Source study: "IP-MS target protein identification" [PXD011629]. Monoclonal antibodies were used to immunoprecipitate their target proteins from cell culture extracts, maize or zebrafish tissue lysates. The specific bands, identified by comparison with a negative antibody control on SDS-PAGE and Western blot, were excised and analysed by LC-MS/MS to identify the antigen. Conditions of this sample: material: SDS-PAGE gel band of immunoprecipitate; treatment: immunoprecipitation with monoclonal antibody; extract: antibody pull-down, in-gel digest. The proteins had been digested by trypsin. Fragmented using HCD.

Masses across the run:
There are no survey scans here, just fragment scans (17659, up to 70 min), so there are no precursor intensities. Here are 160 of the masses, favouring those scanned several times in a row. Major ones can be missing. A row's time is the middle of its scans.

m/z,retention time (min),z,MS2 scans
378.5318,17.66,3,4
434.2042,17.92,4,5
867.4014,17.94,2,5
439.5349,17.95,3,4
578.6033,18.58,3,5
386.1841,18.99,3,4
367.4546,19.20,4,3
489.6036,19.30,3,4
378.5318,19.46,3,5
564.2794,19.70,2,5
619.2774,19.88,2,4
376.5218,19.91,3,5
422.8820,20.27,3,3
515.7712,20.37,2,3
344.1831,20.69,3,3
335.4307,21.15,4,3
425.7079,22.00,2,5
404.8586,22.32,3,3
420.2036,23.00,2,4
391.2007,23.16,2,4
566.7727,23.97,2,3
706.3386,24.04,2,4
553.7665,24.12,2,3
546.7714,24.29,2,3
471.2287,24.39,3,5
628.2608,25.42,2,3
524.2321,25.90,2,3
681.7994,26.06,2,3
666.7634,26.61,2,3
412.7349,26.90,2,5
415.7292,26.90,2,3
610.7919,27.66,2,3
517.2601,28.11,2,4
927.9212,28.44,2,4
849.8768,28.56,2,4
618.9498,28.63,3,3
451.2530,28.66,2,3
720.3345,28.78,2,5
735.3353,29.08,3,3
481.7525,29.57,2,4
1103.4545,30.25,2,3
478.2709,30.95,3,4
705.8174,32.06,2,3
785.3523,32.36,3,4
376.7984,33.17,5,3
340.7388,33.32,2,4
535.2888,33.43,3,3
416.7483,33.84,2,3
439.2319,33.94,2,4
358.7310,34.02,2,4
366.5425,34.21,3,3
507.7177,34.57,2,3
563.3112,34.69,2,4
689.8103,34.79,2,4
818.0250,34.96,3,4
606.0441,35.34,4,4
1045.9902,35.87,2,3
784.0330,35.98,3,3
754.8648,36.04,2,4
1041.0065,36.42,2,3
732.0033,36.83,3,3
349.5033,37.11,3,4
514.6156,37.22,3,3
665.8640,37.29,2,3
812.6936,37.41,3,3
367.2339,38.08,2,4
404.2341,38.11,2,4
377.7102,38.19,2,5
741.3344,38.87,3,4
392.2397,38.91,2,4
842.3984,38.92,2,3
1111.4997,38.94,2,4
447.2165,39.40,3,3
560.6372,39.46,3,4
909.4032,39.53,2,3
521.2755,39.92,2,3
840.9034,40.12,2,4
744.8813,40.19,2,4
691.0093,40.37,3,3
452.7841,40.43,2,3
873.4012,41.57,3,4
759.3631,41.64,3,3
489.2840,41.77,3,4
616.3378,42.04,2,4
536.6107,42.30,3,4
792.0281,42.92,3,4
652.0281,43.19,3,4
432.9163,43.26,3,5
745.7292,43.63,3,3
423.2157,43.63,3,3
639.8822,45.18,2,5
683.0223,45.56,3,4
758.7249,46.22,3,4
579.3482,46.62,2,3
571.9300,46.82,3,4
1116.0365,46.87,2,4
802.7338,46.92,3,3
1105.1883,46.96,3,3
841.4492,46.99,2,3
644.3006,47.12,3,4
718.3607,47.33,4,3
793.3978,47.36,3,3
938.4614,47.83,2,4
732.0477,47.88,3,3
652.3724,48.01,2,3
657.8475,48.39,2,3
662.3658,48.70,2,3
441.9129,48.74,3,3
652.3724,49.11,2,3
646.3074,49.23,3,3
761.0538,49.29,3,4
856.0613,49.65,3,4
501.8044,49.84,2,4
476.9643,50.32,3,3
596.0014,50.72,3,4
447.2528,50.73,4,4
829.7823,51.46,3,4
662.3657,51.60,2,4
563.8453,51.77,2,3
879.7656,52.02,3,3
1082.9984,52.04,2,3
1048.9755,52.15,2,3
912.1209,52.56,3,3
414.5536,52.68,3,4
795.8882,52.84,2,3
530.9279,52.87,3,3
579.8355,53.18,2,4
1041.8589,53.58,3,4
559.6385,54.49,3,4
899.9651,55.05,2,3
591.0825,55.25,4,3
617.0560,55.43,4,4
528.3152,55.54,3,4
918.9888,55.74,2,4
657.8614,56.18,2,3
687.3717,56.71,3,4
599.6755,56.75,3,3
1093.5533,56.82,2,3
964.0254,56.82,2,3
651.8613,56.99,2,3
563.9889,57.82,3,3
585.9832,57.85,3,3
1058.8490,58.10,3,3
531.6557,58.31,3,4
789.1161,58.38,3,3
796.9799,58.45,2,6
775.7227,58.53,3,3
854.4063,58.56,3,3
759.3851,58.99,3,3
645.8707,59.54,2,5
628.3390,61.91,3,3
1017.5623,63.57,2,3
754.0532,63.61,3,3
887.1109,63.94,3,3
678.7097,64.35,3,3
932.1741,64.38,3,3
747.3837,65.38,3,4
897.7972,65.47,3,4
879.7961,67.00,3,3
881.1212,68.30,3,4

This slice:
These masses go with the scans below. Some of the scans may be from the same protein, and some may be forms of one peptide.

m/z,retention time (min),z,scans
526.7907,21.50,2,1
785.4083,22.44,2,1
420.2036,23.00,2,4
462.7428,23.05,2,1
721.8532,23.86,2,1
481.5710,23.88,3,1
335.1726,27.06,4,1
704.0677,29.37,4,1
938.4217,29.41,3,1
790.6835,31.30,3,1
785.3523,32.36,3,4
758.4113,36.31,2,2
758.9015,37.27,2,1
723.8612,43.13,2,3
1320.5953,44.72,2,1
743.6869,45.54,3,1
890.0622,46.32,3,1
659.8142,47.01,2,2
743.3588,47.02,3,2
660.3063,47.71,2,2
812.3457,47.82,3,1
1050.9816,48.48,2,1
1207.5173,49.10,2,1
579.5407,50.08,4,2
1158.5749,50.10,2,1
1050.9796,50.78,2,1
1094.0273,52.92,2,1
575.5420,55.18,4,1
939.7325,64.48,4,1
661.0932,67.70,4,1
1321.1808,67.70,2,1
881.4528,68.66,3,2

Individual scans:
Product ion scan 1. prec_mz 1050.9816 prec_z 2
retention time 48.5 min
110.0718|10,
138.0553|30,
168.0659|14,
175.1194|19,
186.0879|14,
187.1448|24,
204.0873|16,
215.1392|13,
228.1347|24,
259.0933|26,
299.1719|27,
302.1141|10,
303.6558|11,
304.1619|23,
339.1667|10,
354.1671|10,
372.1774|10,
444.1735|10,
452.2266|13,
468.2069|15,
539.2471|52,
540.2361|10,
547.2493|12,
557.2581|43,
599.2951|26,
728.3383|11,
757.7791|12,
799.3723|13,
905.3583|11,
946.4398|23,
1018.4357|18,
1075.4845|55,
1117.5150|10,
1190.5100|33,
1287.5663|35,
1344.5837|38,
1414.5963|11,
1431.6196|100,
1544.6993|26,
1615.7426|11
Interpreted peaks:
175.1194  y1+ +R
452.2266  y3+ +YN
599.2951  y4+ +F
728.3383  y5+ +E
799.3723  y6+ +A
946.4398  y7+ +F
1075.4845  y8+ +E
1190.5100  y9+ +N[Deamidated]
1287.5663  y10+ +P
1344.5837  y11+ +G
1431.6196  y12+ +S
1544.6993  y13+ +I
1615.7426  y14+ +A
259.0933  b2+ +EE
372.1774  b3+ +L
557.2581  b5+ +NA
1414.5963  y12-NH3+
354.1671  b3-H2O+
468.2069  b4-H2O+
539.2471  b5-H2O+
540.2361  b5-NH3+
186.0879  int(NA)
228.1347  int(LN)
299.1719  int(LNA)
Suggested sequence: EELNAISGPN[Deamidated]EFAEFYNR (confidence 99%)
Source protein: Splicing factor 3A subunit 3 (SF3A3, Q12874, Homo sapiens)

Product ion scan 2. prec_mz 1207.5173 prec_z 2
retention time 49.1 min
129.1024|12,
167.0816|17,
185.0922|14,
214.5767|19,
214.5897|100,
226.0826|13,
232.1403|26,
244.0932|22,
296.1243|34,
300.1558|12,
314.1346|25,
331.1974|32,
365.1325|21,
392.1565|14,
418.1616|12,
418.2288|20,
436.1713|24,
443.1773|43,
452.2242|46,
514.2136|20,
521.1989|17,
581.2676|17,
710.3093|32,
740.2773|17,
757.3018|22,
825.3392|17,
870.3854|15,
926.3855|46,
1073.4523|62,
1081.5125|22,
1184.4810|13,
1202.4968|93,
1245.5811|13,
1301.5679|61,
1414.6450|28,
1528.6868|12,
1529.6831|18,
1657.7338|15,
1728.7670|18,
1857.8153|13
Interpreted peaks:
232.1403  y2+ +GR
452.2242  y4+ +GY
581.2676  y5+ +E
710.3093  y6+ +E
825.3392  y7+ +D
926.3855  y8+ +T
1073.4523  y9+ +F
1202.4968  y10+ +E
1301.5679  y11+ +V
1414.6450  y12+ +L
1529.6831  y13+ +N[Deamidated]
1657.7338  y14+ +Q
1728.7670  y15+ +A
1857.8153  y16+ +E
244.0932  b2+ +EN
757.3018  b7+
1184.4810  y10-H2O+
226.0826  b2-H2O+
740.2773  b7-NH3+
167.0816  int(PS-H2O)
185.0922  int(PS)
296.1243  int(PSE-H2O)
314.1346  int(PSE)
443.1773  int(PSEE)
514.2136  int(PSEEA)
Suggested sequence: ENPSEEAQN[Deamidated]LVEFTDEEGYGR (confidence 70%); else ENPSEEAQ[Deamidated]NLVEFTDEEGYGR (confidence 30%)
The fragments leave the site open.
Source protein: Splicing factor 3A subunit 3 (SF3A3, Q12874, Homo sapiens)

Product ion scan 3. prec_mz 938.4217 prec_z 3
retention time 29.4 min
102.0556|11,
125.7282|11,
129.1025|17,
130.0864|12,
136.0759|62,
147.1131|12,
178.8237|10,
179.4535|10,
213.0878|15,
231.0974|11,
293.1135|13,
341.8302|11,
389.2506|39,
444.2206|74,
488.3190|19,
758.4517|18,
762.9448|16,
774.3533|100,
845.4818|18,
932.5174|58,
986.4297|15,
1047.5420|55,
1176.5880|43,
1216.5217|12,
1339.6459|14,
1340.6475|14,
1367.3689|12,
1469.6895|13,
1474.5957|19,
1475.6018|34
Interpreted peaks:
147.1131  y1+ +K
389.2506  y3+ +NK
488.3190  y4+ +V
758.4517  y7+ +GNV
845.4818  y8+ +S
932.5174  y9+ +S
1047.5420  y10+ +D
1176.5880  y11+ +E
1339.6459  y12+ +Y
444.2206  b4+
774.3533  b6+ +W[Oxidation]Q
986.4297  b8+ +PD
1216.5217  b10+ +TE
1474.5957  b12+ +EE
129.1025  y1-H2O+
130.0864  y1-NH3+
213.0878  int(PD)
231.0974  int(TE)
293.1135  int(EY)
102.0556  E immonium
136.0759  Y immonium
1340.6475  y12+ 13C
1475.6018  b12+ 13C
Suggested sequence: ASERW[Oxidation]QPDTEEEYEDSSGNVVNKK (confidence 70%); else something else (confidence 30%)
Source protein: Splicing factor 3A subunit 3 (SF3A3, Q12874, Homo sapiens), if the peptide is right

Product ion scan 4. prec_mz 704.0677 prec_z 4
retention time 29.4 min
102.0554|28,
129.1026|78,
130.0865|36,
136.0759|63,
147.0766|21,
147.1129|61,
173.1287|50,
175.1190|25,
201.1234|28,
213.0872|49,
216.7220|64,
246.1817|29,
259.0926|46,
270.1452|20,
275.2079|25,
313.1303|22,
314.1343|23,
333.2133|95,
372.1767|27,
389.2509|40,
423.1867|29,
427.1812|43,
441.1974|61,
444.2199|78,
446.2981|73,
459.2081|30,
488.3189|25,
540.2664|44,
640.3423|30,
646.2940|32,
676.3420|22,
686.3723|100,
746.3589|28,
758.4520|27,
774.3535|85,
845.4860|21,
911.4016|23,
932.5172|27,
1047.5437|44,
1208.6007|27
Interpreted peaks:
147.1129  y1+ +K
275.2079  y2+ +K
389.2509  y3+ +N
488.3189  y4+ +V
758.4520  y7+ +GNV
845.4860  y8+ +S
932.5172  y9+ +S
1047.5437  y10+ +D
444.2199  b4+
646.2940  b5+ +W[Oxidation]
774.3535  b6+ +Q
129.1026  y1-H2O+
130.0865  y1-NH3+
746.3589  a6+
314.1343  int(PDT)
102.0554  E immonium
136.0759  Y immonium
Suggested sequence: ASERW[Oxidation]QPDTEEEYEDSSGNVVNKK (confidence 40%); else something else (confidence 60%)
Source protein: Splicing factor 3A subunit 3 (SF3A3, Q12874, Homo sapiens), if the peptide is right

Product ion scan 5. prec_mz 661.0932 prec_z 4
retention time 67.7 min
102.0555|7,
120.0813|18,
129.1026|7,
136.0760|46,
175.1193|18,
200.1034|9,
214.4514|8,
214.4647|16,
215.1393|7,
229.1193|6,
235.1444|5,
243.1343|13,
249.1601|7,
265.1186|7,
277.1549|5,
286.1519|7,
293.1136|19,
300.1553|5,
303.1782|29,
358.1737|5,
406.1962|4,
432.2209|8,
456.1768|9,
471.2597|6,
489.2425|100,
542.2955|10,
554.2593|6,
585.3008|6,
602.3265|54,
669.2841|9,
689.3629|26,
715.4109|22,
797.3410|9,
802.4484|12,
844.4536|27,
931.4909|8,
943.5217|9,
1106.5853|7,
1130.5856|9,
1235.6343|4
Interpreted peaks:
175.1193  y1+ +R
303.1782  y2+ +Q
432.2209  y3+ +E
489.2425  y4+ +G
602.3265  y5+ +L
715.4109  y6+ +I
844.4536  y7+ +E
943.5217  y8+ +V
1106.5853  y9+ +Y
1235.6343  y10+ +E
358.1737  b3+ +NKD
471.2597  b4+ +I
542.2955  b5+ +A
689.3629  b6+ +F
802.4484  b7+ +L
931.4909  b8+ +E
1130.5856  b10+ +AQ
286.1519  y2-NH3+
585.3008  y5-NH3+
200.1034  int(AQ)
215.1393  int(LE-CO)
229.1193  int(DI)
243.1343  int(LE)
249.1601  int(IY-CO)
265.1186  int(YE-CO)
277.1549  int(IY)
293.1136  int(YE)
300.1553  int(DIA)
406.1962  int(IYE)
456.1768  int(YEY)
102.0555  E immonium
120.0813  F immonium
136.0760  Y immonium
Suggested sequence: NKDIAFLEAQIYEYVEILGEQR (confidence 99%)
Source protein: Splicing factor 3A subunit 3 (SF3A3, Q12874, Homo sapiens)

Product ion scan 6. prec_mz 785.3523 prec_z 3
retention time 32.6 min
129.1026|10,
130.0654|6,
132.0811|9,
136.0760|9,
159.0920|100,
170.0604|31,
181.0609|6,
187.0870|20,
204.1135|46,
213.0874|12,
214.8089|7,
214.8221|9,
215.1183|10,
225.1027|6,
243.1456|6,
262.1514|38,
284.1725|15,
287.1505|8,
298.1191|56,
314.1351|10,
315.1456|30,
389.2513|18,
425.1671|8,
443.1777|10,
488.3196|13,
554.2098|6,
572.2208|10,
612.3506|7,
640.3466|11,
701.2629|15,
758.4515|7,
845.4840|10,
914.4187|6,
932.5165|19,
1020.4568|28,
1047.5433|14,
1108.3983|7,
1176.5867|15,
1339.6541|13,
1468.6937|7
Interpreted peaks:
389.2513  y3+ +NKK
488.3196  y4+ +V
758.4515  y7+ +GNV
845.4840  y8+ +S
932.5165  y9+ +S
1047.5433  y10+ +D
1176.5867  y11+ +E
1339.6541  y12+ +Y
1468.6937  y13+ +E
914.4187  y16++ +TEE
1020.4568  y18++ +PD
315.1456  b2+ +WQ
129.1026  y1-H2O+
298.1191  b2-NH3+
287.1505  a2+
213.0874  int(PD)
243.1456  int(NK)
314.1351  int(PDT)
443.1777  int(PDTE)
572.2208  int(PDTEE)
701.2629  int(PDTEEE)
136.0760  Y immonium
159.0920  W immonium
Suggested sequence: WQPDTEEEYEDSSGNVVNKK (confidence 99%)
Source protein: Splicing factor 3A subunit 3 (SF3A3, Q12874, Homo sapiens)

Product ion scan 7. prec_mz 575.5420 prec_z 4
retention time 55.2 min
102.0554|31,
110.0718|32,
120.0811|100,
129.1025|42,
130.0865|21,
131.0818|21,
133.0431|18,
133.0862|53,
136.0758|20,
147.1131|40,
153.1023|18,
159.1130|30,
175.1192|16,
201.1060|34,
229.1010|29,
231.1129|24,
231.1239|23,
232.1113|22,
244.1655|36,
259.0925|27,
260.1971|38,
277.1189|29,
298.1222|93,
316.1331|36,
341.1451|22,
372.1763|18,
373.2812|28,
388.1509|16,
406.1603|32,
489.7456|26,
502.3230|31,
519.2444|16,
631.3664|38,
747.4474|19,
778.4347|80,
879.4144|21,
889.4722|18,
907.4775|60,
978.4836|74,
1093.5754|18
Interpreted peaks:
147.1131  y1+ +K
260.1971  y2+ +L
373.2812  y3+ +L
502.3230  y4+ +E
631.3664  y5+ +E
778.4347  y6+ +F
907.4775  y7+ +E
1093.5754  y9+ +SV
879.4144  b7+
978.4836  b8+ +V
489.7456  b8++
129.1025  y1-H2O+
130.0865  y1-NH3+
889.4722  y7-H2O+
201.1060  int(PM-CO)
229.1010  int(PM)
259.0925  int(EE)
277.1189  int(EF)
298.1222  int(PMS-H2O)
316.1331  int(PMS)
341.1451  int(PNE)
372.1763  int(EEL)
388.1509  int(EFE-H2O)
406.1603  int(EFE)
519.2444  int(FEEL)
102.0554  E immonium
110.0718  H immonium
120.0811  F immonium
133.0431  C(cam) immonium
Suggested sequence: KHPNEIC[Carbamidomethyl]VPMSVEFEELLK (confidence 99%)
Source protein: Splicing factor 3A subunit 3 (SF3A3, Q12874, Homo sapiens)

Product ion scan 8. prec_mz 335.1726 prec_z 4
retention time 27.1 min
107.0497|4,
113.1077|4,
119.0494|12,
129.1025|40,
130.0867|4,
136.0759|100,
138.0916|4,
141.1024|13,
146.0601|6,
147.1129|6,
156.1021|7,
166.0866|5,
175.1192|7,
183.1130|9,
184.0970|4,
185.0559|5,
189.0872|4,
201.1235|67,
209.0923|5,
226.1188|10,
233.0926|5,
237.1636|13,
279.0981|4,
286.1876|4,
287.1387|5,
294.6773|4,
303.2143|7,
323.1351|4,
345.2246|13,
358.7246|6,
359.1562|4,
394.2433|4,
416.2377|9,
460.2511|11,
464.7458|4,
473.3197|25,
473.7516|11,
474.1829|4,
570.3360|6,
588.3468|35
Interpreted peaks:
147.1129  y1+ +K
303.2143  y2+ +R
473.3197  y4+ +GL
237.1636  y4++
588.3468  y5+ +D
294.6773  y5++
358.7246  y6++ +K
416.2377  y7++ +D
473.7516  y8++ +D
129.1025  y1-H2O+
130.0867  y1-NH3+
286.1876  y2-NH3+
570.3360  y5-H2O+
464.7458  y8-H2O++
201.1235  a2+
279.0981  int(YD)
359.1562  int(DDK)
474.1829  int(DDKD)
136.0759  Y immonium
Suggested sequence: DLYDDKDGLRK (confidence 99%)
Source protein: Splicing factor 3A subunit 3 (SF3A3, Q12874, Homo sapiens)

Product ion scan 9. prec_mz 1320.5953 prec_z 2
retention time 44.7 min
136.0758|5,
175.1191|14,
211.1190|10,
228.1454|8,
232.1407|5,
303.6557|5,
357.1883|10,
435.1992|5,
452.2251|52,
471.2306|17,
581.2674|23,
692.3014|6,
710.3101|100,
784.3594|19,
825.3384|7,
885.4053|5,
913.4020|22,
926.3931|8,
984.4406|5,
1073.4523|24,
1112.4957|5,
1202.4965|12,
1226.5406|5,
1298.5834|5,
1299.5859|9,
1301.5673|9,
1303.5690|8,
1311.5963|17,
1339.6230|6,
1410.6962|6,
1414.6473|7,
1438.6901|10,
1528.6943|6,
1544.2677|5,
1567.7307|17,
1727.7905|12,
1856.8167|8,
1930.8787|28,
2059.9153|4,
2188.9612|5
Interpreted peaks:
175.1191  y1+ +R
232.1407  y2+ +G
452.2251  y4+ +GY
581.2674  y5+ +E
710.3101  y6+ +E
825.3384  y7+ +D
926.3931  y8+ +T
1073.4523  y9+ +F
1202.4965  y10+ +E
1301.5673  y11+ +V
1414.6473  y12+ +L
1528.6943  y13+ +N
1727.7905  y15+ +AQ
1856.8167  y16+ +E
228.1454  b2+ +AR
357.1883  b3+ +E
471.2306  b4+ +N
784.3594  b7+ +PSE
913.4020  b8+ +E
984.4406  b9+ +A
1112.4957  b10+ +Q
1226.5406  b11+ +N
1339.6230  b12+ +L
1438.6901  b13+ +V
1567.7307  b14+ +E
1930.8787  b17+ +FTD
2059.9153  b18+ +E
2188.9612  b19+ +E
435.1992  y4-NH3+
692.3014  y6-H2O+
211.1190  b2-NH3+
885.4053  a8+
1410.6962  a13+
1311.5963  prec-H2O++
136.0758  Y immonium
Suggested sequence: ARENPSEEAQNLVEFTDEEGYGR (confidence 99%)
Source protein: Splicing factor 3A subunit 3 (SF3A3, Q12874, Homo sapiens)

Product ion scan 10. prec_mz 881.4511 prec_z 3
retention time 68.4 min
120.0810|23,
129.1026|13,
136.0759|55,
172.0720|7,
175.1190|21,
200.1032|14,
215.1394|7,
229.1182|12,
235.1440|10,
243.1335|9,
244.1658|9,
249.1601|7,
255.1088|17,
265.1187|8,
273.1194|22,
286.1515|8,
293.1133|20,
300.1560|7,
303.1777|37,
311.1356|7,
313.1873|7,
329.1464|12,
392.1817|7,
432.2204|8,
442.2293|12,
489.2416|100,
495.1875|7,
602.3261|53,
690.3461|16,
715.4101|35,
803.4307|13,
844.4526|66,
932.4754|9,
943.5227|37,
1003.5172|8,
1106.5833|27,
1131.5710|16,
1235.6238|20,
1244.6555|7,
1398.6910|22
Relative to scan 5, the neutral mass is about 0.99 Da heavier. Recurring here: scan 5's y3+, y4+, y5+, y6+, y7+, y8+, y9+ and y10+. Shifted by that mass: scan 5's b6+ to 690.3461, b7+ to 803.4307, b8+ to 932.4754, b10+ to 1131.5710.
Interpreted peaks:
175.1190  y1+ +R
303.1777  y2+ +Q
432.2204  y3+ +E
489.2416  y4+ +G
602.3261  y5+ +L
715.4101  y6+ +I
844.4526  y7+ +E
943.5227  y8+ +V
1106.5833  y9+ +Y
1235.6238  y10+ +E
1398.6910  y11+ +Y
690.3461  b6+
803.4307  b7+ +L
932.4754  b8+ +E
1003.5172  b9+ +A
1131.5710  b10+ +Q
1244.6555  b11+ +I
286.1515  y2-NH3+
200.1032  int(AQ)
215.1394  int(LE-CO)
229.1182  int(DI)
243.1335  int(LE)
265.1187  int(YE-CO)
293.1133  int(YE)
300.1560  int(DIA)
311.1356  int(EAQ-H2O)
313.1873  int(AQI)
329.1464  int(EAQ)
392.1817  int(EYV)
442.2293  int(LEAQ)
120.0810  F immonium
136.0759  Y immonium
Suggested sequence: N[Deamidated]KDIAFLEAQIYEYVEILGEQR (confidence 95%)
Source protein: Splicing factor 3A subunit 3 (SF3A3, Q12874, Homo sapiens)

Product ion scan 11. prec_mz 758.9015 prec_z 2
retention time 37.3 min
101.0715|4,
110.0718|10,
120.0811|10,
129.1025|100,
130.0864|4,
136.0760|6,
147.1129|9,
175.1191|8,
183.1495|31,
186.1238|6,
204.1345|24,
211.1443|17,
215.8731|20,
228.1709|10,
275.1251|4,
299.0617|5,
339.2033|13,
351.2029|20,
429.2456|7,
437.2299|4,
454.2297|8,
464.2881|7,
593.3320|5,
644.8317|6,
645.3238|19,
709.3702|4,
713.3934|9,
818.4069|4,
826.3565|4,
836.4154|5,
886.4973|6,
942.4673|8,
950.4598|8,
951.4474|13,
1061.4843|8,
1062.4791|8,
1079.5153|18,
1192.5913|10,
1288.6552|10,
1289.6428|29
Interpreted peaks:
147.1129  y1+ +K
204.1345  y2+ +G
351.2029  y3+ +F
464.2881  y4+ +L
593.3320  y5+ +E
836.4154  y7+ +QN[Deamidated]
951.4474  y8+ +D
1079.5153  y9+ +Q
1192.5913  y10+ +L
1289.6428  y11+ +P
645.3238  y11++
709.3702  y12++ +K
228.1709  b2+ +VK
129.1025  y1-H2O+
130.0864  y1-NH3+
186.1238  y2-H2O+
818.4069  y7-H2O+
1061.4843  y9-H2O+
1062.4791  y9-NH3+
211.1443  b2-NH3+
454.2297  b8-NH3++
339.2033  int(PLQ)
101.0715  Q immonium
120.0811  F immonium
Suggested sequence: VKPLQDQN[Deamidated]ELFGK (confidence 85%); else VKPLQDQ[Deamidated]NELFGK (confidence 10%)
The fragments leave the site open.
Source protein: Splicing factor 3A subunit 3 (SF3A3, Q12874, Homo sapiens)

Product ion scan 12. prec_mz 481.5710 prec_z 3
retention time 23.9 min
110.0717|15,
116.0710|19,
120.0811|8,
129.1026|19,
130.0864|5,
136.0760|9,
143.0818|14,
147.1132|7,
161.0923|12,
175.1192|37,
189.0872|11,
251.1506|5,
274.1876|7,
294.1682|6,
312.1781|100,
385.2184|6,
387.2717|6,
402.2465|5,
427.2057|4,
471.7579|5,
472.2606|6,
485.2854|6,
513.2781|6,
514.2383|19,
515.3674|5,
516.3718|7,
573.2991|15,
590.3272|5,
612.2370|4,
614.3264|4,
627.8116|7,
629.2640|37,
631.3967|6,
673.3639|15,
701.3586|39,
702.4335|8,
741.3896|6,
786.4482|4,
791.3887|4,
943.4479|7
Interpreted peaks:
175.1192  y1+ +R
312.1781  y2+ +H
427.2057  y3+ +D
514.2383  y4+ +S
629.2640  y5+ +N[Deamidated]
627.8116  y10++
189.0872  b2+ +ST
573.2991  b5+ +LRD
701.3586  b6+ +Q
294.1682  y2-H2O+
612.2370  y5-NH3+
161.0923  a2+
673.3639  a6+
385.2184  int(LRD)
513.2781  int(LRDQ)
110.0717  H immonium
Suggested sequence: STLRDQIN[Deamidated]SDHR (confidence 99%)
Source protein: Splicing factor 3A subunit 3 (SF3A3, Q12874, Homo sapiens)

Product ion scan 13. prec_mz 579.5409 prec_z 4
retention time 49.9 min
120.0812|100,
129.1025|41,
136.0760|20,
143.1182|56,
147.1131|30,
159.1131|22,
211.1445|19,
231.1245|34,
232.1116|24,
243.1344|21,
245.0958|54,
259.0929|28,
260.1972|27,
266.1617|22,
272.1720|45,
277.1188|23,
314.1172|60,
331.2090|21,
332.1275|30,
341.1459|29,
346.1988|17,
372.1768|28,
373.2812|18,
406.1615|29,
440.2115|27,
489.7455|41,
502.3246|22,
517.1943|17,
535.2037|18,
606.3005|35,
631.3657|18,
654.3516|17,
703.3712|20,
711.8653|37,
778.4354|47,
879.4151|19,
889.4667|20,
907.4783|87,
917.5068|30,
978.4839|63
Against scan 7, this peptide measures about 16.00 Da heavier. Recurring here: scan 7's b8++, y1+, y2+, y3+, y4+, y5+, y6+ and y7+.
Interpreted peaks:
147.1131  y1+ +K
260.1972  y2+ +L
373.2812  y3+ +L
502.3246  y4+ +E
631.3657  y5+ +E
778.4354  y6+ +F
907.4783  y7+ +E
266.1617  b2+ +KH
606.3005  b5+ +PNE
879.4151  b7+ +IC[Carbamidomethyl]
440.2115  b7++
978.4839  b8+ +V
489.7455  b8++
129.1025  y1-H2O+
889.4667  y7-H2O+
243.1344  int(EI)
245.0958  int(PM[Oxidation])
259.0929  int(EE)
277.1188  int(EF)
314.1172  int(PM[Oxidation]S-H2O)
332.1275  int(PM[Oxidation]S)
341.1459  int(PNE)
372.1768  int(EEL)
406.1615  int(EFE)
535.2037  int(EFEE)
120.0812  F immonium
Suggested sequence: KHPNEIC[Carbamidomethyl]VPM[Oxidation]SVEFEELLK (confidence 99%)
Source protein: Splicing factor 3A subunit 3 (SF3A3, Q12874, Homo sapiens)

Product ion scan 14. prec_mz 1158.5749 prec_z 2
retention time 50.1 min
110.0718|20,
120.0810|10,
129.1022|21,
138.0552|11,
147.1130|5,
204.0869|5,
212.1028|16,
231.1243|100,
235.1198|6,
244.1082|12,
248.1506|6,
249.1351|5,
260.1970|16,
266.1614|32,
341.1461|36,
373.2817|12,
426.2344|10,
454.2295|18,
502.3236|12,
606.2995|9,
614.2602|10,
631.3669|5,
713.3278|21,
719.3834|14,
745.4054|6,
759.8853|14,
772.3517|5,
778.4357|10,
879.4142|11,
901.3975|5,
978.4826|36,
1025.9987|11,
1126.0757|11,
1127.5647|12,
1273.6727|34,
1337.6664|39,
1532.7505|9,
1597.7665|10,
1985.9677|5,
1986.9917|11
Interpreted peaks:
147.1130  y1+ +K
260.1970  y2+ +L
373.2817  y3+ +L
502.3236  y4+ +E
631.3669  y5+ +E
778.4357  y6+ +F
1337.6664  y11+
266.1614  b2+ +KH
606.2995  b5+ +PNE
719.3834  b6+ +I
879.4142  b7+ +C[Carbamidomethyl]
978.4826  b8+ +V
129.1022  y1-H2O+
1273.6727  y11-CH4SO+
248.1506  b2-H2O+
249.1351  b2-NH3+
1126.0757  prec-CH4SO++
341.1461  int(PNE)
454.2295  int(PNEI)
614.2602  int(PNEIC[Carbamidomethyl])
713.3278  int(PNEIC[Carbamidomethyl]V)
110.0718  H immonium
120.0810  F immonium
Suggested sequence: KHPNEIC[Carbamidomethyl]VPM[Oxidation]SVEFEELLK selected as M+1 (confidence 98%)
Source protein: Splicing factor 3A subunit 3 (SF3A3, Q12874, Homo sapiens)

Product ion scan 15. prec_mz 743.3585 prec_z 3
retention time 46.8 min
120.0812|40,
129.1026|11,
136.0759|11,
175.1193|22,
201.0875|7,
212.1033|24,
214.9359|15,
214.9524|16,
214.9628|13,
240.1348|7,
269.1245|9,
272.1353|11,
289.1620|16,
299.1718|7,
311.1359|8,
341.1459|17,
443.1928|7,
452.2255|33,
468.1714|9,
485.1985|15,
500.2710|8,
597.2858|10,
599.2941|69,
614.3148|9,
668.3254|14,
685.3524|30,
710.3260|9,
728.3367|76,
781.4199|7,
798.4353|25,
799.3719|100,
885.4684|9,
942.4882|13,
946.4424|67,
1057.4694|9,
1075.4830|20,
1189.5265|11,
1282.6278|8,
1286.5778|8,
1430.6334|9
Compared with scan 1, this peptide measures about 127.11 Da heavier. Shared peaks include that scan's y1+, y3+, y4+, y5+, y6+, y7+ and y8+.
Interpreted peaks:
175.1193  y1+ +R
289.1620  y2+ +N
452.2255  y3+ +Y
599.2941  y4+ +F
728.3367  y5+ +E
799.3719  y6+ +A
946.4424  y7+ +F
1075.4830  y8+ +E
1189.5265  y9+ +N
1286.5778  y10+ +P
1430.6334  y12+ +SG
500.2710  b4+
614.3148  b5+ +N
685.3524  b6+ +A
798.4353  b7+ +I
885.4684  b8+ +S
942.4882  b9+ +G
1282.6278  b12+ +PNE
272.1353  y2-NH3+
710.3260  y5-H2O+
1057.4694  y8-H2O+
240.1348  b2-H2O+
597.2858  b5-NH3+
668.3254  b6-NH3+
201.0875  int(AE)
212.1033  int(PN)
269.1245  int(GPN)
299.1718  int(LNA)
341.1459  int(PNE)
120.0812  F immonium
136.0759  Y immonium
Suggested sequence: KEELNAISGPNEFAEFYNR (confidence 99%)
Source protein: Splicing factor 3A subunit 3 (SF3A3, Q12874, Homo sapiens)

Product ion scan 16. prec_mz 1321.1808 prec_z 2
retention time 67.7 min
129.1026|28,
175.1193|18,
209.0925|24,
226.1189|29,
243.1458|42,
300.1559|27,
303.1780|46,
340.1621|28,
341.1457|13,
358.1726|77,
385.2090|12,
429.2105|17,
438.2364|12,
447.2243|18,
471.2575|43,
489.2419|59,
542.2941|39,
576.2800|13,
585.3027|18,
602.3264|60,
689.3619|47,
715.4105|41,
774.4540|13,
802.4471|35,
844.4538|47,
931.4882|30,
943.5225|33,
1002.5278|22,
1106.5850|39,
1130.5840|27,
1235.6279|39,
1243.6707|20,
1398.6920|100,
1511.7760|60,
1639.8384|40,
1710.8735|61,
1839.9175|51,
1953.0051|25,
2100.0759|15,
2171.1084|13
The same neutral mass as scan 5, at another charge and at about the same time. Recurring here: that scan's y2+, y4+, y5+, y6+, y7+, y8+, y9+ and y10+.
Interpreted peaks:
175.1193  y1+ +R
303.1780  y2+ +Q
489.2419  y4+ +GE
602.3264  y5+ +L
715.4105  y6+ +I
844.4538  y7+ +E
943.5225  y8+ +V
1106.5850  y9+ +Y
1235.6279  y10+ +E
1398.6920  y11+ +Y
1511.7760  y12+ +I
1639.8384  y13+ +Q
1710.8735  y14+ +A
1839.9175  y15+ +E
1953.0051  y16+ +L
2100.0759  y17+ +F
2171.1084  y18+ +A
243.1458  b2+ +NK
358.1726  b3+ +D
471.2575  b4+ +I
542.2941  b5+ +A
689.3619  b6+ +F
802.4471  b7+ +L
931.4882  b8+ +E
1002.5278  b9+ +A
1130.5840  b10+ +Q
1243.6707  b11+ +I
585.3027  y5-NH3+
226.1189  b2-NH3+
340.1621  b3-H2O+
341.1457  b3-NH3+
774.4540  a7+
300.1559  int(DIA)
447.2243  int(DIAF)
Suggested sequence: NKDIAFLEAQIYEYVEILGEQR (confidence 99%)
Source protein: Splicing factor 3A subunit 3 (SF3A3, Q12874, Homo sapiens)

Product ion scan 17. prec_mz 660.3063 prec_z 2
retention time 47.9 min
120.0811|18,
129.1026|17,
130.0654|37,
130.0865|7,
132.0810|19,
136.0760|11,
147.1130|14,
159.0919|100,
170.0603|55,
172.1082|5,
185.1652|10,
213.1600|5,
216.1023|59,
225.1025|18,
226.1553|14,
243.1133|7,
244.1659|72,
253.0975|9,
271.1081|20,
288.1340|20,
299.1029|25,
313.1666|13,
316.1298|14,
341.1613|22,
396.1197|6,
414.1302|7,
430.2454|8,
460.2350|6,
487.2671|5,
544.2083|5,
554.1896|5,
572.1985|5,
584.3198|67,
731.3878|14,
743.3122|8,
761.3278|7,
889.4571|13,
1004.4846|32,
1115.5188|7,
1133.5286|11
Interpreted peaks:
147.1130  y1+ +K
244.1659  y2+ +P
430.2454  y3+ +W
487.2671  y4+ +G
584.3198  y5+ +P
731.3878  y6+ +F
889.4571  y8+ +GT
1004.4846  y9+ +N[Deamidated]
1133.5286  y10+ +E
316.1298  b2+ +WE
129.1026  y1-H2O+
130.0865  y1-NH3+
226.1553  y2-H2O+
1115.5188  y10-H2O+
414.1302  b3-NH3+
572.1985  b5-NH3+
288.1340  a2+
341.1613  int(PGW)
120.0811  F immonium
159.0919  W immonium
Suggested sequence: WEN[Deamidated]GTFPGWPK (confidence 99%)
Source protein: Splicing factor 3A subunit 3 (SF3A3, Q12874, Homo sapiens)

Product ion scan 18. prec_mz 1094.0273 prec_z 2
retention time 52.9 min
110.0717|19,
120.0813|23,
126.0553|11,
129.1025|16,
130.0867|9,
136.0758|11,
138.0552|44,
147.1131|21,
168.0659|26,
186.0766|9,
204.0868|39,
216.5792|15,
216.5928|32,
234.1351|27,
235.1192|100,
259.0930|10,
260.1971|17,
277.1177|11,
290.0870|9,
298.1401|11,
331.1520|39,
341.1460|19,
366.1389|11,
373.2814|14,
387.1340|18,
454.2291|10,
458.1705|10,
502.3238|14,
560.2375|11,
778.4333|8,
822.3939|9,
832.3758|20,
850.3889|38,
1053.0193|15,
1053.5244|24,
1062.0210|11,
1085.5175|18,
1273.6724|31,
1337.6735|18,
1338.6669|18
Relative to scan 13, the neutral mass is about 128.09 Da lighter. Recurring here: that scan's y1+, y2+, y3+, y4+ and y6+. Moved by the same mass: scan 13's b8+ to 850.3889 (b7+ here).
Interpreted peaks:
147.1131  y1+ +K
260.1971  y2+ +L
373.2814  y3+ +L
502.3238  y4+ +E
778.4333  y6+ +FE
1337.6735  y11+
235.1192  b2+ +HP
850.3889  b7+
129.1025  y1-H2O+
130.0867  y1-NH3+
1273.6724  y11-CH4SO+
331.1520  b3-H2O+
832.3758  b7-H2O+
822.3939  a7+
1085.5175  prec-NH3++
259.0930  int(EE)
277.1177  int(EF)
341.1460  int(PNE)
454.2291  int(PNEI)
560.2375  int(PM[Oxidation]SVE)
110.0717  H immonium
120.0813  F immonium
1338.6669  y11+ 13C
Suggested sequence: HPNEIC[Carbamidomethyl]VPM[Oxidation]SVEFEELLK (confidence 90%)
Source protein: Splicing factor 3A subunit 3 (SF3A3, Q12874, Homo sapiens)

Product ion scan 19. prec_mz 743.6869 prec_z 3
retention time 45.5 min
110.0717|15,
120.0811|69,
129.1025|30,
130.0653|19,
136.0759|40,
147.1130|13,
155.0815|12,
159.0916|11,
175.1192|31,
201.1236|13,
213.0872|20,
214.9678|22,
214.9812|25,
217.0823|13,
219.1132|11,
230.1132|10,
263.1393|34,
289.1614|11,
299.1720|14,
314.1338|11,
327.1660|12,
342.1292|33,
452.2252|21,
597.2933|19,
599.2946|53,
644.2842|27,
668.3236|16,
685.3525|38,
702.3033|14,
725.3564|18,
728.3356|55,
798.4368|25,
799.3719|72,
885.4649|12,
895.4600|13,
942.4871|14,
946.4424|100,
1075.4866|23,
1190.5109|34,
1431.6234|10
Compared with scan 15, this peptide measures about 0.99 Da heavier. The peaks in common include that scan's y1+, y2+, y3+, y4+, y5+, y6+, y7+ and y8+. Moved by the same mass: scan 15's y9+ to 1190.5109, y12+ to 1431.6234.
Interpreted peaks:
175.1192  y1+ +R
289.1614  y2+ +N
452.2252  y3+ +Y
599.2946  y4+ +F
728.3356  y5+ +E
799.3719  y6+ +A
946.4424  y7+ +F
1075.4866  y8+ +E
1190.5109  y9+ +N[Deamidated]
644.2842  y10++ +P
1431.6234  y12+ +SG
685.3525  b6+
798.4368  b7+ +I
885.4649  b8+ +S
942.4871  b9+ +G
597.2933  b5-NH3+
668.3236  b6-NH3+
155.0815  int(GP)
201.1236  int(IS)
213.0872  int(PN[Deamidated])
219.1132  int(FA)
299.1720  int(LNA)
342.1292  int(PN[Deamidated]E)
120.0811  F immonium
136.0759  Y immonium
Suggested sequence: KEELNAISGPN[Deamidated]EFAEFYNR (confidence 99%)
Source protein: Splicing factor 3A subunit 3 (SF3A3, Q12874, Homo sapiens)

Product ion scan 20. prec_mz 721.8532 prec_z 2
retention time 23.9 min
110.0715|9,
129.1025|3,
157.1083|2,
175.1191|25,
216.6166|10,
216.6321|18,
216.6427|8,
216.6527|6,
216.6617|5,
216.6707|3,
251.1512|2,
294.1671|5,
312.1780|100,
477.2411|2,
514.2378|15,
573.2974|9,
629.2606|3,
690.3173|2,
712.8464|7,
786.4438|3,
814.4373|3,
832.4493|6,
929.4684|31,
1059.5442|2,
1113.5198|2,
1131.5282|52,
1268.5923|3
Same neutral mass as scan 12, in a different charge state and at about the same time. The peaks in common include scan 12's b5+, y1+, y2+, y4+ and y5+.
Interpreted peaks:
175.1191  y1+ +R
312.1780  y2+ +H
514.2378  y4+ +SD
629.2606  y5+ +N[Deamidated]
573.2974  b5+
814.4373  b7+ +QI
929.4684  b8+ +N[Deamidated]
1131.5282  b10+ +SD
1268.5923  b11+ +H
157.1083  y1-H2O+
294.1671  y2-H2O+
1113.5198  b10-H2O+
786.4438  a7+
712.8464  prec-H2O++
110.0715  H immonium
Suggested sequence: STLRDQIN[Deamidated]SDHR (confidence 90%)
Source protein: Splicing factor 3A subunit 3 (SF3A3, Q12874, Homo sapiens)

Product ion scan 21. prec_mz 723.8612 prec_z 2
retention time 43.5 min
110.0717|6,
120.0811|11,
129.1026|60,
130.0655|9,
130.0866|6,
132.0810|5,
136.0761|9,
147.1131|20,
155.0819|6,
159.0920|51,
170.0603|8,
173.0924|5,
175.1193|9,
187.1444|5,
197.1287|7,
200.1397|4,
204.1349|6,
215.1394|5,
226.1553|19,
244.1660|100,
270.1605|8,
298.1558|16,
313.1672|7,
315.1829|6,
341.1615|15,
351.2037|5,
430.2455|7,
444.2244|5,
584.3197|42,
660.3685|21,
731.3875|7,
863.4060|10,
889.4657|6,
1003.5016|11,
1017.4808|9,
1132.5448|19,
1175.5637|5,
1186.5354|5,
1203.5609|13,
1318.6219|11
Relative to scan 17, this peptide measures about 127.11 Da heavier. The peaks in common include that scan's y1+, y2+, y3+, y5+, y6+ and y8+.
Interpreted peaks:
147.1131  y1+ +K
244.1660  y2+ +P
430.2455  y3+ +W
584.3197  y5+ +PG
731.3875  y6+ +F
889.4657  y8+ +GT
1003.5016  y9+ +N
1132.5448  y10+ +E
1318.6219  y11+ +W
315.1829  b2+ +KW
444.2244  b3+ +E
863.4060  b7+
1017.4808  b9+ +PG
1203.5609  b10+ +W
129.1026  y1-H2O+
130.0866  y1-NH3+
226.1553  y2-H2O+
298.1558  b2-NH3+
1186.5354  b10-NH3+
1175.5637  a10+
155.0819  int(PG)
341.1615  int(PGW)
120.0811  F immonium
159.0920  W immonium
Suggested sequence: KWENGTFPGWPK (confidence 99%)
Source protein: Splicing factor 3A subunit 3 (SF3A3, Q12874, Homo sapiens)

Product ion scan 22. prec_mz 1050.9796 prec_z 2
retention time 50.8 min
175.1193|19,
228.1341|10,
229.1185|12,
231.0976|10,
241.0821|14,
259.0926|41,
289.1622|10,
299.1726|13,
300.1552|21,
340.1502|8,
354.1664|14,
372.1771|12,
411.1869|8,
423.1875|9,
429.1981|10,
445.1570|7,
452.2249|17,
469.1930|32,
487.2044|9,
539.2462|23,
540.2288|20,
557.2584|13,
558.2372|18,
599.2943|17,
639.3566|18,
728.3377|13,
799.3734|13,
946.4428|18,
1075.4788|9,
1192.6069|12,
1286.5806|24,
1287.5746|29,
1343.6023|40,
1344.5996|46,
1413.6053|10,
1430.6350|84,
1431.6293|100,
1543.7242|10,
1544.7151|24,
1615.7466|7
The same precursor as scan 1, but 2 min later. A modification may sit on another residue here, which would move the fragments between the two sites. Shared peaks include that scan's b3+, y1+, y3+, y4+, y5+, y6+, y7+ and y8+.
Interpreted peaks:
175.1193  y1+ +R
289.1622  y2+ +N
452.2249  y3+ +Y
599.2943  y4+ +F
728.3377  y5+ +E
799.3734  y6+ +A
946.4428  y7+ +F
1075.4788  y8+ +E
1286.5806  y10+ +PN
1343.6023  y11+ +G
1430.6350  y12+ +S
1543.7242  y13+ +I
259.0926  b2+ +EE
372.1771  b3+ +L
487.2044  b4+ +N[Deamidated]
558.2372  b5+ +A
1413.6053  y12-NH3+
241.0821  b2-H2O+
354.1664  b3-H2O+
469.1930  b4-H2O+
540.2288  b5-H2O+
231.0976  a2+
229.1185  int(LN[Deamidated])
300.1552  int(LN[Deamidated]A)
429.1981  int(ELN[Deamidated]A)
1287.5746  y10+ 13C
1344.5996  y11+ 13C
1431.6293  y12+ 13C
Suggested sequence: EELN[Deamidated]AISGPNEFAEFYNR (confidence 80%); else EELNAISGPN[Deamidated]EFAEFYNR (confidence 10%)
The fragments leave the site open.
Source protein: Splicing factor 3A subunit 3 (SF3A3, Q12874, Homo sapiens)

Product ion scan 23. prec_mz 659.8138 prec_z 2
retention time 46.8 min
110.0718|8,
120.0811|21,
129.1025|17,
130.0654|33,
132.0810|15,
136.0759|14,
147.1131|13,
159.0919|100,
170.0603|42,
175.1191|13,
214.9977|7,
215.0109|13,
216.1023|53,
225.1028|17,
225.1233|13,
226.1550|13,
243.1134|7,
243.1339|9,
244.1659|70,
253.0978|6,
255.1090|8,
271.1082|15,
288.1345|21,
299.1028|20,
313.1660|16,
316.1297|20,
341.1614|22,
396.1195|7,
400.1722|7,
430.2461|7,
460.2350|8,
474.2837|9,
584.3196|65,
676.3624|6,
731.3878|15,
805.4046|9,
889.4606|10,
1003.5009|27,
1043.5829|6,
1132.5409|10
Relative to scan 17, this peptide measures about 0.98 Da lighter. Recurring here: scan 17's b2+, y1+, y2+, y3+, y5+, y6+ and y8+. Shifted by that mass: scan 17's y9+ to 1003.5009, y10+ to 1132.5409.
Interpreted peaks:
147.1131  y1+ +K
244.1659  y2+ +P
430.2461  y3+ +W
584.3196  y5+ +PG
731.3878  y6+ +F
889.4606  y8+ +GT
1003.5009  y9+ +N
1132.5409  y10+ +E
316.1297  b2+ +WE
129.1025  y1-H2O+
226.1550  y2-H2O+
288.1345  a2+
341.1614  int(PGW)
120.0811  F immonium
159.0919  W immonium
Suggested sequence: WENGTFPGWPK (confidence 99%)
Source protein: Splicing factor 3A subunit 3 (SF3A3, Q12874, Homo sapiens)

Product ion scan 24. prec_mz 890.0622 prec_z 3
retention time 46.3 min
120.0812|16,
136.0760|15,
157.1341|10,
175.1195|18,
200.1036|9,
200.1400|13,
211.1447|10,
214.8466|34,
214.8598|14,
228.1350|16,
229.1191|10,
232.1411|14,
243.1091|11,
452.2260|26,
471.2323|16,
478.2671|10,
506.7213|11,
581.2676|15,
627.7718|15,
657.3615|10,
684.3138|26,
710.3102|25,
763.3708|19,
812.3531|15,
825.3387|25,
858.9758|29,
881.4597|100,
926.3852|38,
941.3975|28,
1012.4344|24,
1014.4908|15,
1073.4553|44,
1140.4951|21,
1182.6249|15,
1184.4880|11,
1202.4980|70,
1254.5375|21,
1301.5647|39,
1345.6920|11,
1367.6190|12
Compared with scan 9, the neutral mass is about 27.99 Da heavier. Recurring here: that scan's y4+, y5+, y6+, y7+, y8+, y9+, y10+ and y11+. Shifted by that mass: scan 9's b7+ to 812.3531, b8+ to 941.3975, b9+ to 1012.4344, b10+ to 1140.4951, b11+ to 1254.5375.
Interpreted peaks:
175.1195  y1+ +R
232.1411  y2+ +G
452.2260  y4+ +GY
581.2676  y5+ +E
710.3102  y6+ +E
825.3387  y7+ +D
926.3852  y8+ +T
1073.4553  y9+ +F
1202.4980  y10+ +E
1301.5647  y11+ +V
471.2323  b4+
812.3531  b7+ +PS[Formyl]E
941.3975  b8+ +E
1012.4344  b9+ +A
506.7213  b9++
1140.4951  b10+ +Q
1254.5375  b11+ +N
627.7718  b11++
1367.6190  b12+ +L
684.3138  b12++
1184.4880  y10-H2O+
200.1036  int(AQ)
200.1400  int(NL-CO)
228.1350  int(NL)
229.1191  int(VE)
243.1091  int(QN)
120.0812  F immonium
136.0760  Y immonium
Suggested sequence: ARENPS[Formyl]EEAQNLVEFTDEEGYGR (confidence 85%); else something else (confidence 15%)
Source protein: Splicing factor 3A subunit 3 (SF3A3, Q12874, Homo sapiens)

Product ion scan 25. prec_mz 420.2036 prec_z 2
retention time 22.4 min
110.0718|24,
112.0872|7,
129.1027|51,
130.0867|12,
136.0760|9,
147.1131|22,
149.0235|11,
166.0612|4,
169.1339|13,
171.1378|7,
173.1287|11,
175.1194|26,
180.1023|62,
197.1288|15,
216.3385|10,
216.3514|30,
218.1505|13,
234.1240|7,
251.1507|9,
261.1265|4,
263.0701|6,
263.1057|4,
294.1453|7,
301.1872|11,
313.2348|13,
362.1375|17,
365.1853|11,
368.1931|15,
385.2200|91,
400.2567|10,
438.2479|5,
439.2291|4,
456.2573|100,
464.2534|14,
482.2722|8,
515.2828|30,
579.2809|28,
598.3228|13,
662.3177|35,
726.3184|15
Interpreted peaks:
147.1131  y1+ +K
218.1505  y2+ +A
365.1853  y3+ +M[Oxidation]
464.2534  y4+ +V
579.2809  y5+ +D
726.3184  y6+ +M[Oxidation]
261.1265  b2+ +LM[Oxidation]
129.1027  y1-H2O+
130.0867  y1-NH3+
301.1872  y3-CH4SO+
400.2567  y4-CH4SO+
515.2828  y5-CH4SO+
662.3177  y6-CH4SO+
197.1288  b2-CH4SO+
Suggested sequence: LM[Oxidation]DVM[Oxidation]AK (confidence 99%)
Source protein: Splicing factor 3A subunit 3 (SF3A3, Q12874, Homo sapiens)

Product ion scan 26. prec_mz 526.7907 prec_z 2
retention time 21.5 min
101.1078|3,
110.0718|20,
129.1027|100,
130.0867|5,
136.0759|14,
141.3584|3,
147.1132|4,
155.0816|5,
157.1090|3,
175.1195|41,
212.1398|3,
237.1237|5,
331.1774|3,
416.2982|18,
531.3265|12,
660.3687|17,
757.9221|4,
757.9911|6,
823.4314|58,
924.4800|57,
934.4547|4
Interpreted peaks:
175.1195  y1+ +R
416.2982  y3+ +LK
531.3265  y4+ +D
660.3687  y5+ +E
823.4314  y6+ +Y
924.4800  y7+ +T
157.1090  y1-H2O+
212.1398  b2-H2O+
101.1078  a1+
136.0759  Y immonium
Suggested sequence: KTYEDLKR (confidence 99%)
Source protein: Splicing factor 3A subunit 3 (SF3A3, Q12874, Homo sapiens)

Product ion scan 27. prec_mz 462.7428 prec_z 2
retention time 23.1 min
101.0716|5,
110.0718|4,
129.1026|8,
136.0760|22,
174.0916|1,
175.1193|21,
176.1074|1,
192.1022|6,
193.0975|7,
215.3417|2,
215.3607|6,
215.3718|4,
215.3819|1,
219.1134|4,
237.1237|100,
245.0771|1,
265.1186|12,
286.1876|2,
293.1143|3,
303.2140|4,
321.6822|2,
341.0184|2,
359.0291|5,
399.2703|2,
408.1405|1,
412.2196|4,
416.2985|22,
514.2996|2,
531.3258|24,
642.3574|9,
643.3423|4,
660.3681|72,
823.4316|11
Compared with scan 26, the neutral mass is about 128.10 Da lighter. The peaks in common include that scan's y1+, y3+, y4+, y5+ and y6+.
Interpreted peaks:
175.1193  y1+ +R
303.2140  y2+ +K
416.2985  y3+ +L
531.3258  y4+ +D
660.3681  y5+ +E
823.4316  y6+ +Y
412.2196  y6++
265.1186  b2+ +TY
286.1876  y2-NH3+
399.2703  y3-NH3+
514.2996  y4-NH3+
642.3574  y5-H2O+
643.3423  y5-NH3+
321.6822  y5-H2O++
237.1237  a2+
245.0771  int(ED)
293.1143  int(YE)
408.1405  int(YED)
136.0760  Y immonium
Suggested sequence: TYEDLKR (confidence 99%)
Source protein: Splicing factor 3A subunit 3 (SF3A3, Q12874, Homo sapiens)

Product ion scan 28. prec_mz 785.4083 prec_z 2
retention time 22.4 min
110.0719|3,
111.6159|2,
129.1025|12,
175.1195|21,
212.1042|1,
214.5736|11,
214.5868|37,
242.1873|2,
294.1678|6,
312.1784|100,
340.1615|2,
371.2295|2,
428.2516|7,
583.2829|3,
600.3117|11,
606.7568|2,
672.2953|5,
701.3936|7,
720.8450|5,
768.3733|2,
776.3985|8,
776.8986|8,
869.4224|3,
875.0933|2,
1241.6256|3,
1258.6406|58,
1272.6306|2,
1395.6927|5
Compared with scan 20, this peptide measures about 127.11 Da heavier. Shared peaks include scan 20's y1+ and y2+. Shifted by that mass: that scan's b10+ to 1258.6406 (b11+ here), b11+ to 1395.6927 (b12+ here).
Interpreted peaks:
175.1195  y1+ +R
312.1784  y2+ +H
869.4224  y7+
701.3936  b6+
1258.6406  b11+
1395.6927  b12+ +H
294.1678  y2-H2O+
776.3985  prec-H2O++
776.8986  prec-NH3++
110.0719  H immonium
Suggested sequence: KSTLRDQINSDHR (confidence 90%)
Source protein: Splicing factor 3A subunit 3 (SF3A3, Q12874, Homo sapiens)

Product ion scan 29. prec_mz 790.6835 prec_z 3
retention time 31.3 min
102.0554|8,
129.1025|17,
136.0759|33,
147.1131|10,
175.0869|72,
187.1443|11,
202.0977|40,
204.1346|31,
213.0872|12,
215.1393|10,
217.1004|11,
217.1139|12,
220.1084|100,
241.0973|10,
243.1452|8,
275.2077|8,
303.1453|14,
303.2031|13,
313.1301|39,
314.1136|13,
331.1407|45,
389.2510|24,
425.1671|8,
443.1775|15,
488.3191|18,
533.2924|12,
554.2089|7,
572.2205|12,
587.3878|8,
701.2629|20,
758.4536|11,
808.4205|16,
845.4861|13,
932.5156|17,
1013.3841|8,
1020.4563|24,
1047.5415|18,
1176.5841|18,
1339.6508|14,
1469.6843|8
Against scan 6, this peptide measures about 15.99 Da heavier. The peaks in common include that scan's y4+, y7+, y8+, y9+, y10+, y11+, y12+ and y18++. Moved by the same mass: scan 6's b2+ to 331.1407.
Interpreted peaks:
147.1131  y1+ +K
275.2077  y2+ +K
389.2510  y3+ +N
488.3191  y4+ +V
587.3878  y5+ +V
758.4536  y7+ +GN
845.4861  y8+ +S
932.5156  y9+ +S
1047.5415  y10+ +D
1176.5841  y11+ +E
1339.6508  y12+ +Y
1020.4563  y18++
331.1407  b2+ +W[Oxidation]Q
129.1025  y1-H2O+
313.1301  b2-H2O+
314.1136  b2-NH3+
1013.3841  b8-H2O+
175.0869  a1+
303.1453  a2+
213.0872  int(PD)
243.1452  int(NK)
443.1775  int(PDTE)
572.2205  int(PDTEE)
701.2629  int(PDTEEE)
102.0554  E immonium
136.0759  Y immonium
Suggested sequence: W[Oxidation]QPDTEEEYEDSSGNVVNKK (confidence 75%); else something else (confidence 25%)
Source protein: Splicing factor 3A subunit 3 (SF3A3, Q12874, Homo sapiens), if the peptide is right

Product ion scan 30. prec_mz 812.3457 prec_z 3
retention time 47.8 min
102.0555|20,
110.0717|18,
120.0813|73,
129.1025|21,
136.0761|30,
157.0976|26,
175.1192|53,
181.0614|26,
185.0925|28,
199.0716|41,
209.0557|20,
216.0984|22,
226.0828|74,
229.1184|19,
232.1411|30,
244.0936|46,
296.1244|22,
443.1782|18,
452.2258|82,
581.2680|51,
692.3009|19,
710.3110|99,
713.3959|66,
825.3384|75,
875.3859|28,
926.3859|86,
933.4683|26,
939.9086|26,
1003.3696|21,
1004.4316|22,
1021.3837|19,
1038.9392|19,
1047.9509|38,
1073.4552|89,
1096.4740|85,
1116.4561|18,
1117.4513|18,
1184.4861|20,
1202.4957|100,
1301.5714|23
Interpreted peaks: no assignments
Suggested sequence: not identified

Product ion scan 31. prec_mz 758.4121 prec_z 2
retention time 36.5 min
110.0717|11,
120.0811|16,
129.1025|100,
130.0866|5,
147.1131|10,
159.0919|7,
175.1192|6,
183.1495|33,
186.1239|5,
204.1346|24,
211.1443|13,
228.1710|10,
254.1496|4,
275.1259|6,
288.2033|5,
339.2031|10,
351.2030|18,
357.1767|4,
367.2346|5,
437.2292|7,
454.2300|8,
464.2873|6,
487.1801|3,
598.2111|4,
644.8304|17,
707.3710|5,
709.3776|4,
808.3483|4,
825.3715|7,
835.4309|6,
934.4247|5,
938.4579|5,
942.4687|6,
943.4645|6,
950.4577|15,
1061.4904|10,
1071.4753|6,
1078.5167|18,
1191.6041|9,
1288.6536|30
Relative to scan 11, this peptide measures about 0.98 Da lighter. Shared peaks include that scan's b2+, y1+, y2+, y3+ and y4+. Moved by the same mass: that scan's y7+ to 835.4309, y8+ to 950.4577, y9+ to 1078.5167, y10+ to 1191.6041, y11+ to 1288.6536.
Interpreted peaks:
147.1131  y1+ +K
204.1346  y2+ +G
351.2030  y3+ +F
464.2873  y4+ +L
707.3710  y6+ +NE
835.4309  y7+ +Q
950.4577  y8+ +D
1078.5167  y9+ +Q
1191.6041  y10+ +L
1288.6536  y11+ +P
644.8304  y11++
228.1710  b2+ +VK
129.1025  y1-H2O+
130.0866  y1-NH3+
186.1239  y2-H2O+
1061.4904  y9-NH3+
211.1443  b2-NH3+
339.2031  int(PLQ)
357.1767  int(LQD)
454.2300  int(PLQD)
487.1801  int(DQNE)
120.0811  F immonium
Suggested sequence: VKPLQDQNELFGK (confidence 99%)
Source protein: Splicing factor 3A subunit 3 (SF3A3, Q12874, Homo sapiens)

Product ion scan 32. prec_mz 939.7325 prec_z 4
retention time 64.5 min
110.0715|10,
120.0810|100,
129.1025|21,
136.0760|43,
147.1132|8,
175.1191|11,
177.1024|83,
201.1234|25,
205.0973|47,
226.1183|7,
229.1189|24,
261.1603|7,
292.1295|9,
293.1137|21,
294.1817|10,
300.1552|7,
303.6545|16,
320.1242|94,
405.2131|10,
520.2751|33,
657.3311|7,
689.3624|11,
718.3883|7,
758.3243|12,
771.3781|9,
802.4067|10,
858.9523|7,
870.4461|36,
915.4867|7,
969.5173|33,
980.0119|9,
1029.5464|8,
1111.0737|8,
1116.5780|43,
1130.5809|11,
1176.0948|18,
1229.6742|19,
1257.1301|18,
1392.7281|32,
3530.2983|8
Compared with scan 16, the neutral mass is about 1114.55 Da heavier. The peaks in common include that scan's b6+, b10+ and y1+.
Interpreted peaks:
175.1191  y1+ +R
802.4067  y13++
858.9523  y14++ +L
915.4867  y15++ +I
980.0119  y16++ +E
1029.5464  y17++ +V
1111.0737  y18++ +Y
1257.1301  y20++ +YE
689.3624  b6+
1130.5809  b10+
226.1183  b2-NH3+
300.1552  int(DIA)
405.2131  int(QIY)
110.0715  H immonium
120.0810  F immonium
136.0760  Y immonium
Suggested sequence: NKDIAFLEAQIYEYVEILGEQRHLTHENVQR (confidence 90%)
Source protein: Splicing factor 3A subunit 3 (SF3A3, Q12874, Homo sapiens)

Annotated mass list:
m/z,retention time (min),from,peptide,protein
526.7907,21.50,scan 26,KTYEDLKR,SF3A3
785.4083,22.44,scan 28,KSTLRDQINSDHR,SF3A3
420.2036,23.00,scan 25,LM[Oxidation]DVM[Oxidation]AK,SF3A3
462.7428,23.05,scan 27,TYEDLKR,SF3A3
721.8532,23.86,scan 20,STLRDQIN[Deamidated]SDHR,SF3A3
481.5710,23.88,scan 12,STLRDQIN[Deamidated]SDHR,SF3A3
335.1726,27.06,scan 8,DLYDDKDGLRK,SF3A3
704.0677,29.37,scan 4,ASERW[Oxidation]QPDTEEEYEDSSGNVVNKK (only a guess),"SF3A3, if the peptide is right"
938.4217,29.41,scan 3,ASERW[Oxidation]QPDTEEEYEDSSGNVVNKK (uncertain),"SF3A3, if the peptide is right"
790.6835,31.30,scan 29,W[Oxidation]QPDTEEEYEDSSGNVVNKK (uncertain),"SF3A3, if the peptide is right"
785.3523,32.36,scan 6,WQPDTEEEYEDSSGNVVNKK,SF3A3
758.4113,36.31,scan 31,VKPLQDQNELFGK,SF3A3
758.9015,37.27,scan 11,VKPLQDQN[Deamidated]ELFGK (site uncertain),SF3A3
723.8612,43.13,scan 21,KWENGTFPGWPK,SF3A3
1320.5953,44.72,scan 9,ARENPSEEAQNLVEFTDEEGYGR,SF3A3
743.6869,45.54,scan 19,KEELNAISGPN[Deamidated]EFAEFYNR,SF3A3
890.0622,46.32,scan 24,ARENPS[Formyl]EEAQNLVEFTDEEGYGR,SF3A3
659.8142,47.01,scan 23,WENGTFPGWPK,SF3A3
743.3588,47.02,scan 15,KEELNAISGPNEFAEFYNR,SF3A3
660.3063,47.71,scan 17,WEN[Deamidated]GTFPGWPK,SF3A3
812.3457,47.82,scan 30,unassigned,-
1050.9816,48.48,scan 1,EELNAISGPN[Deamidated]EFAEFYNR,SF3A3
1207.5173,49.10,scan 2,ENPSEEAQN[Deamidated]LVEFTDEEGYGR (site uncertain),SF3A3
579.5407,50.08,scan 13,KHPNEIC[Carbamidomethyl]VPM[Oxidation]SVEFEELLK,SF3A3
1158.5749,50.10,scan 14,KHPNEIC[Carbamidomethyl]VPM[Oxidation]SVEFEELLK selected as M+1,SF3A3
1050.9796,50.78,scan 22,EELN[Deamidated]AISGPNEFAEFYNR (site uncertain),SF3A3
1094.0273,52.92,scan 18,HPNEIC[Carbamidomethyl]VPM[Oxidation]SVEFEELLK,SF3A3
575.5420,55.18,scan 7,KHPNEIC[Carbamidomethyl]VPMSVEFEELLK,SF3A3
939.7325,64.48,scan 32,NKDIAFLEAQIYEYVEILGEQRHLTHENVQR,SF3A3
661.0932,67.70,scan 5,NKDIAFLEAQIYEYVEILGEQR,SF3A3
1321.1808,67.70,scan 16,NKDIAFLEAQIYEYVEILGEQR,SF3A3
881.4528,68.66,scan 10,N[Deamidated]KDIAFLEAQIYEYVEILGEQR,SF3A3

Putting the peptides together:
- Scans 1, 2, 5, 6, 7, 8, 9, 10, 11, 12, 13, 14, 15, 16, 17, 18, 19, 20, 21, 22, 23, 24, 25, 26, 27, 28, 31 and 32: 18 peptides of Splicing factor 3A subunit 3 (SF3A3, Q12874, Homo sapiens). These scans cover residues 18-24, 30-42, 59-87, 97-138, 200-212, 220-231, 317-347 and 471-497 of its 501 residues. Scans 3, 4 and 29 may belong here too.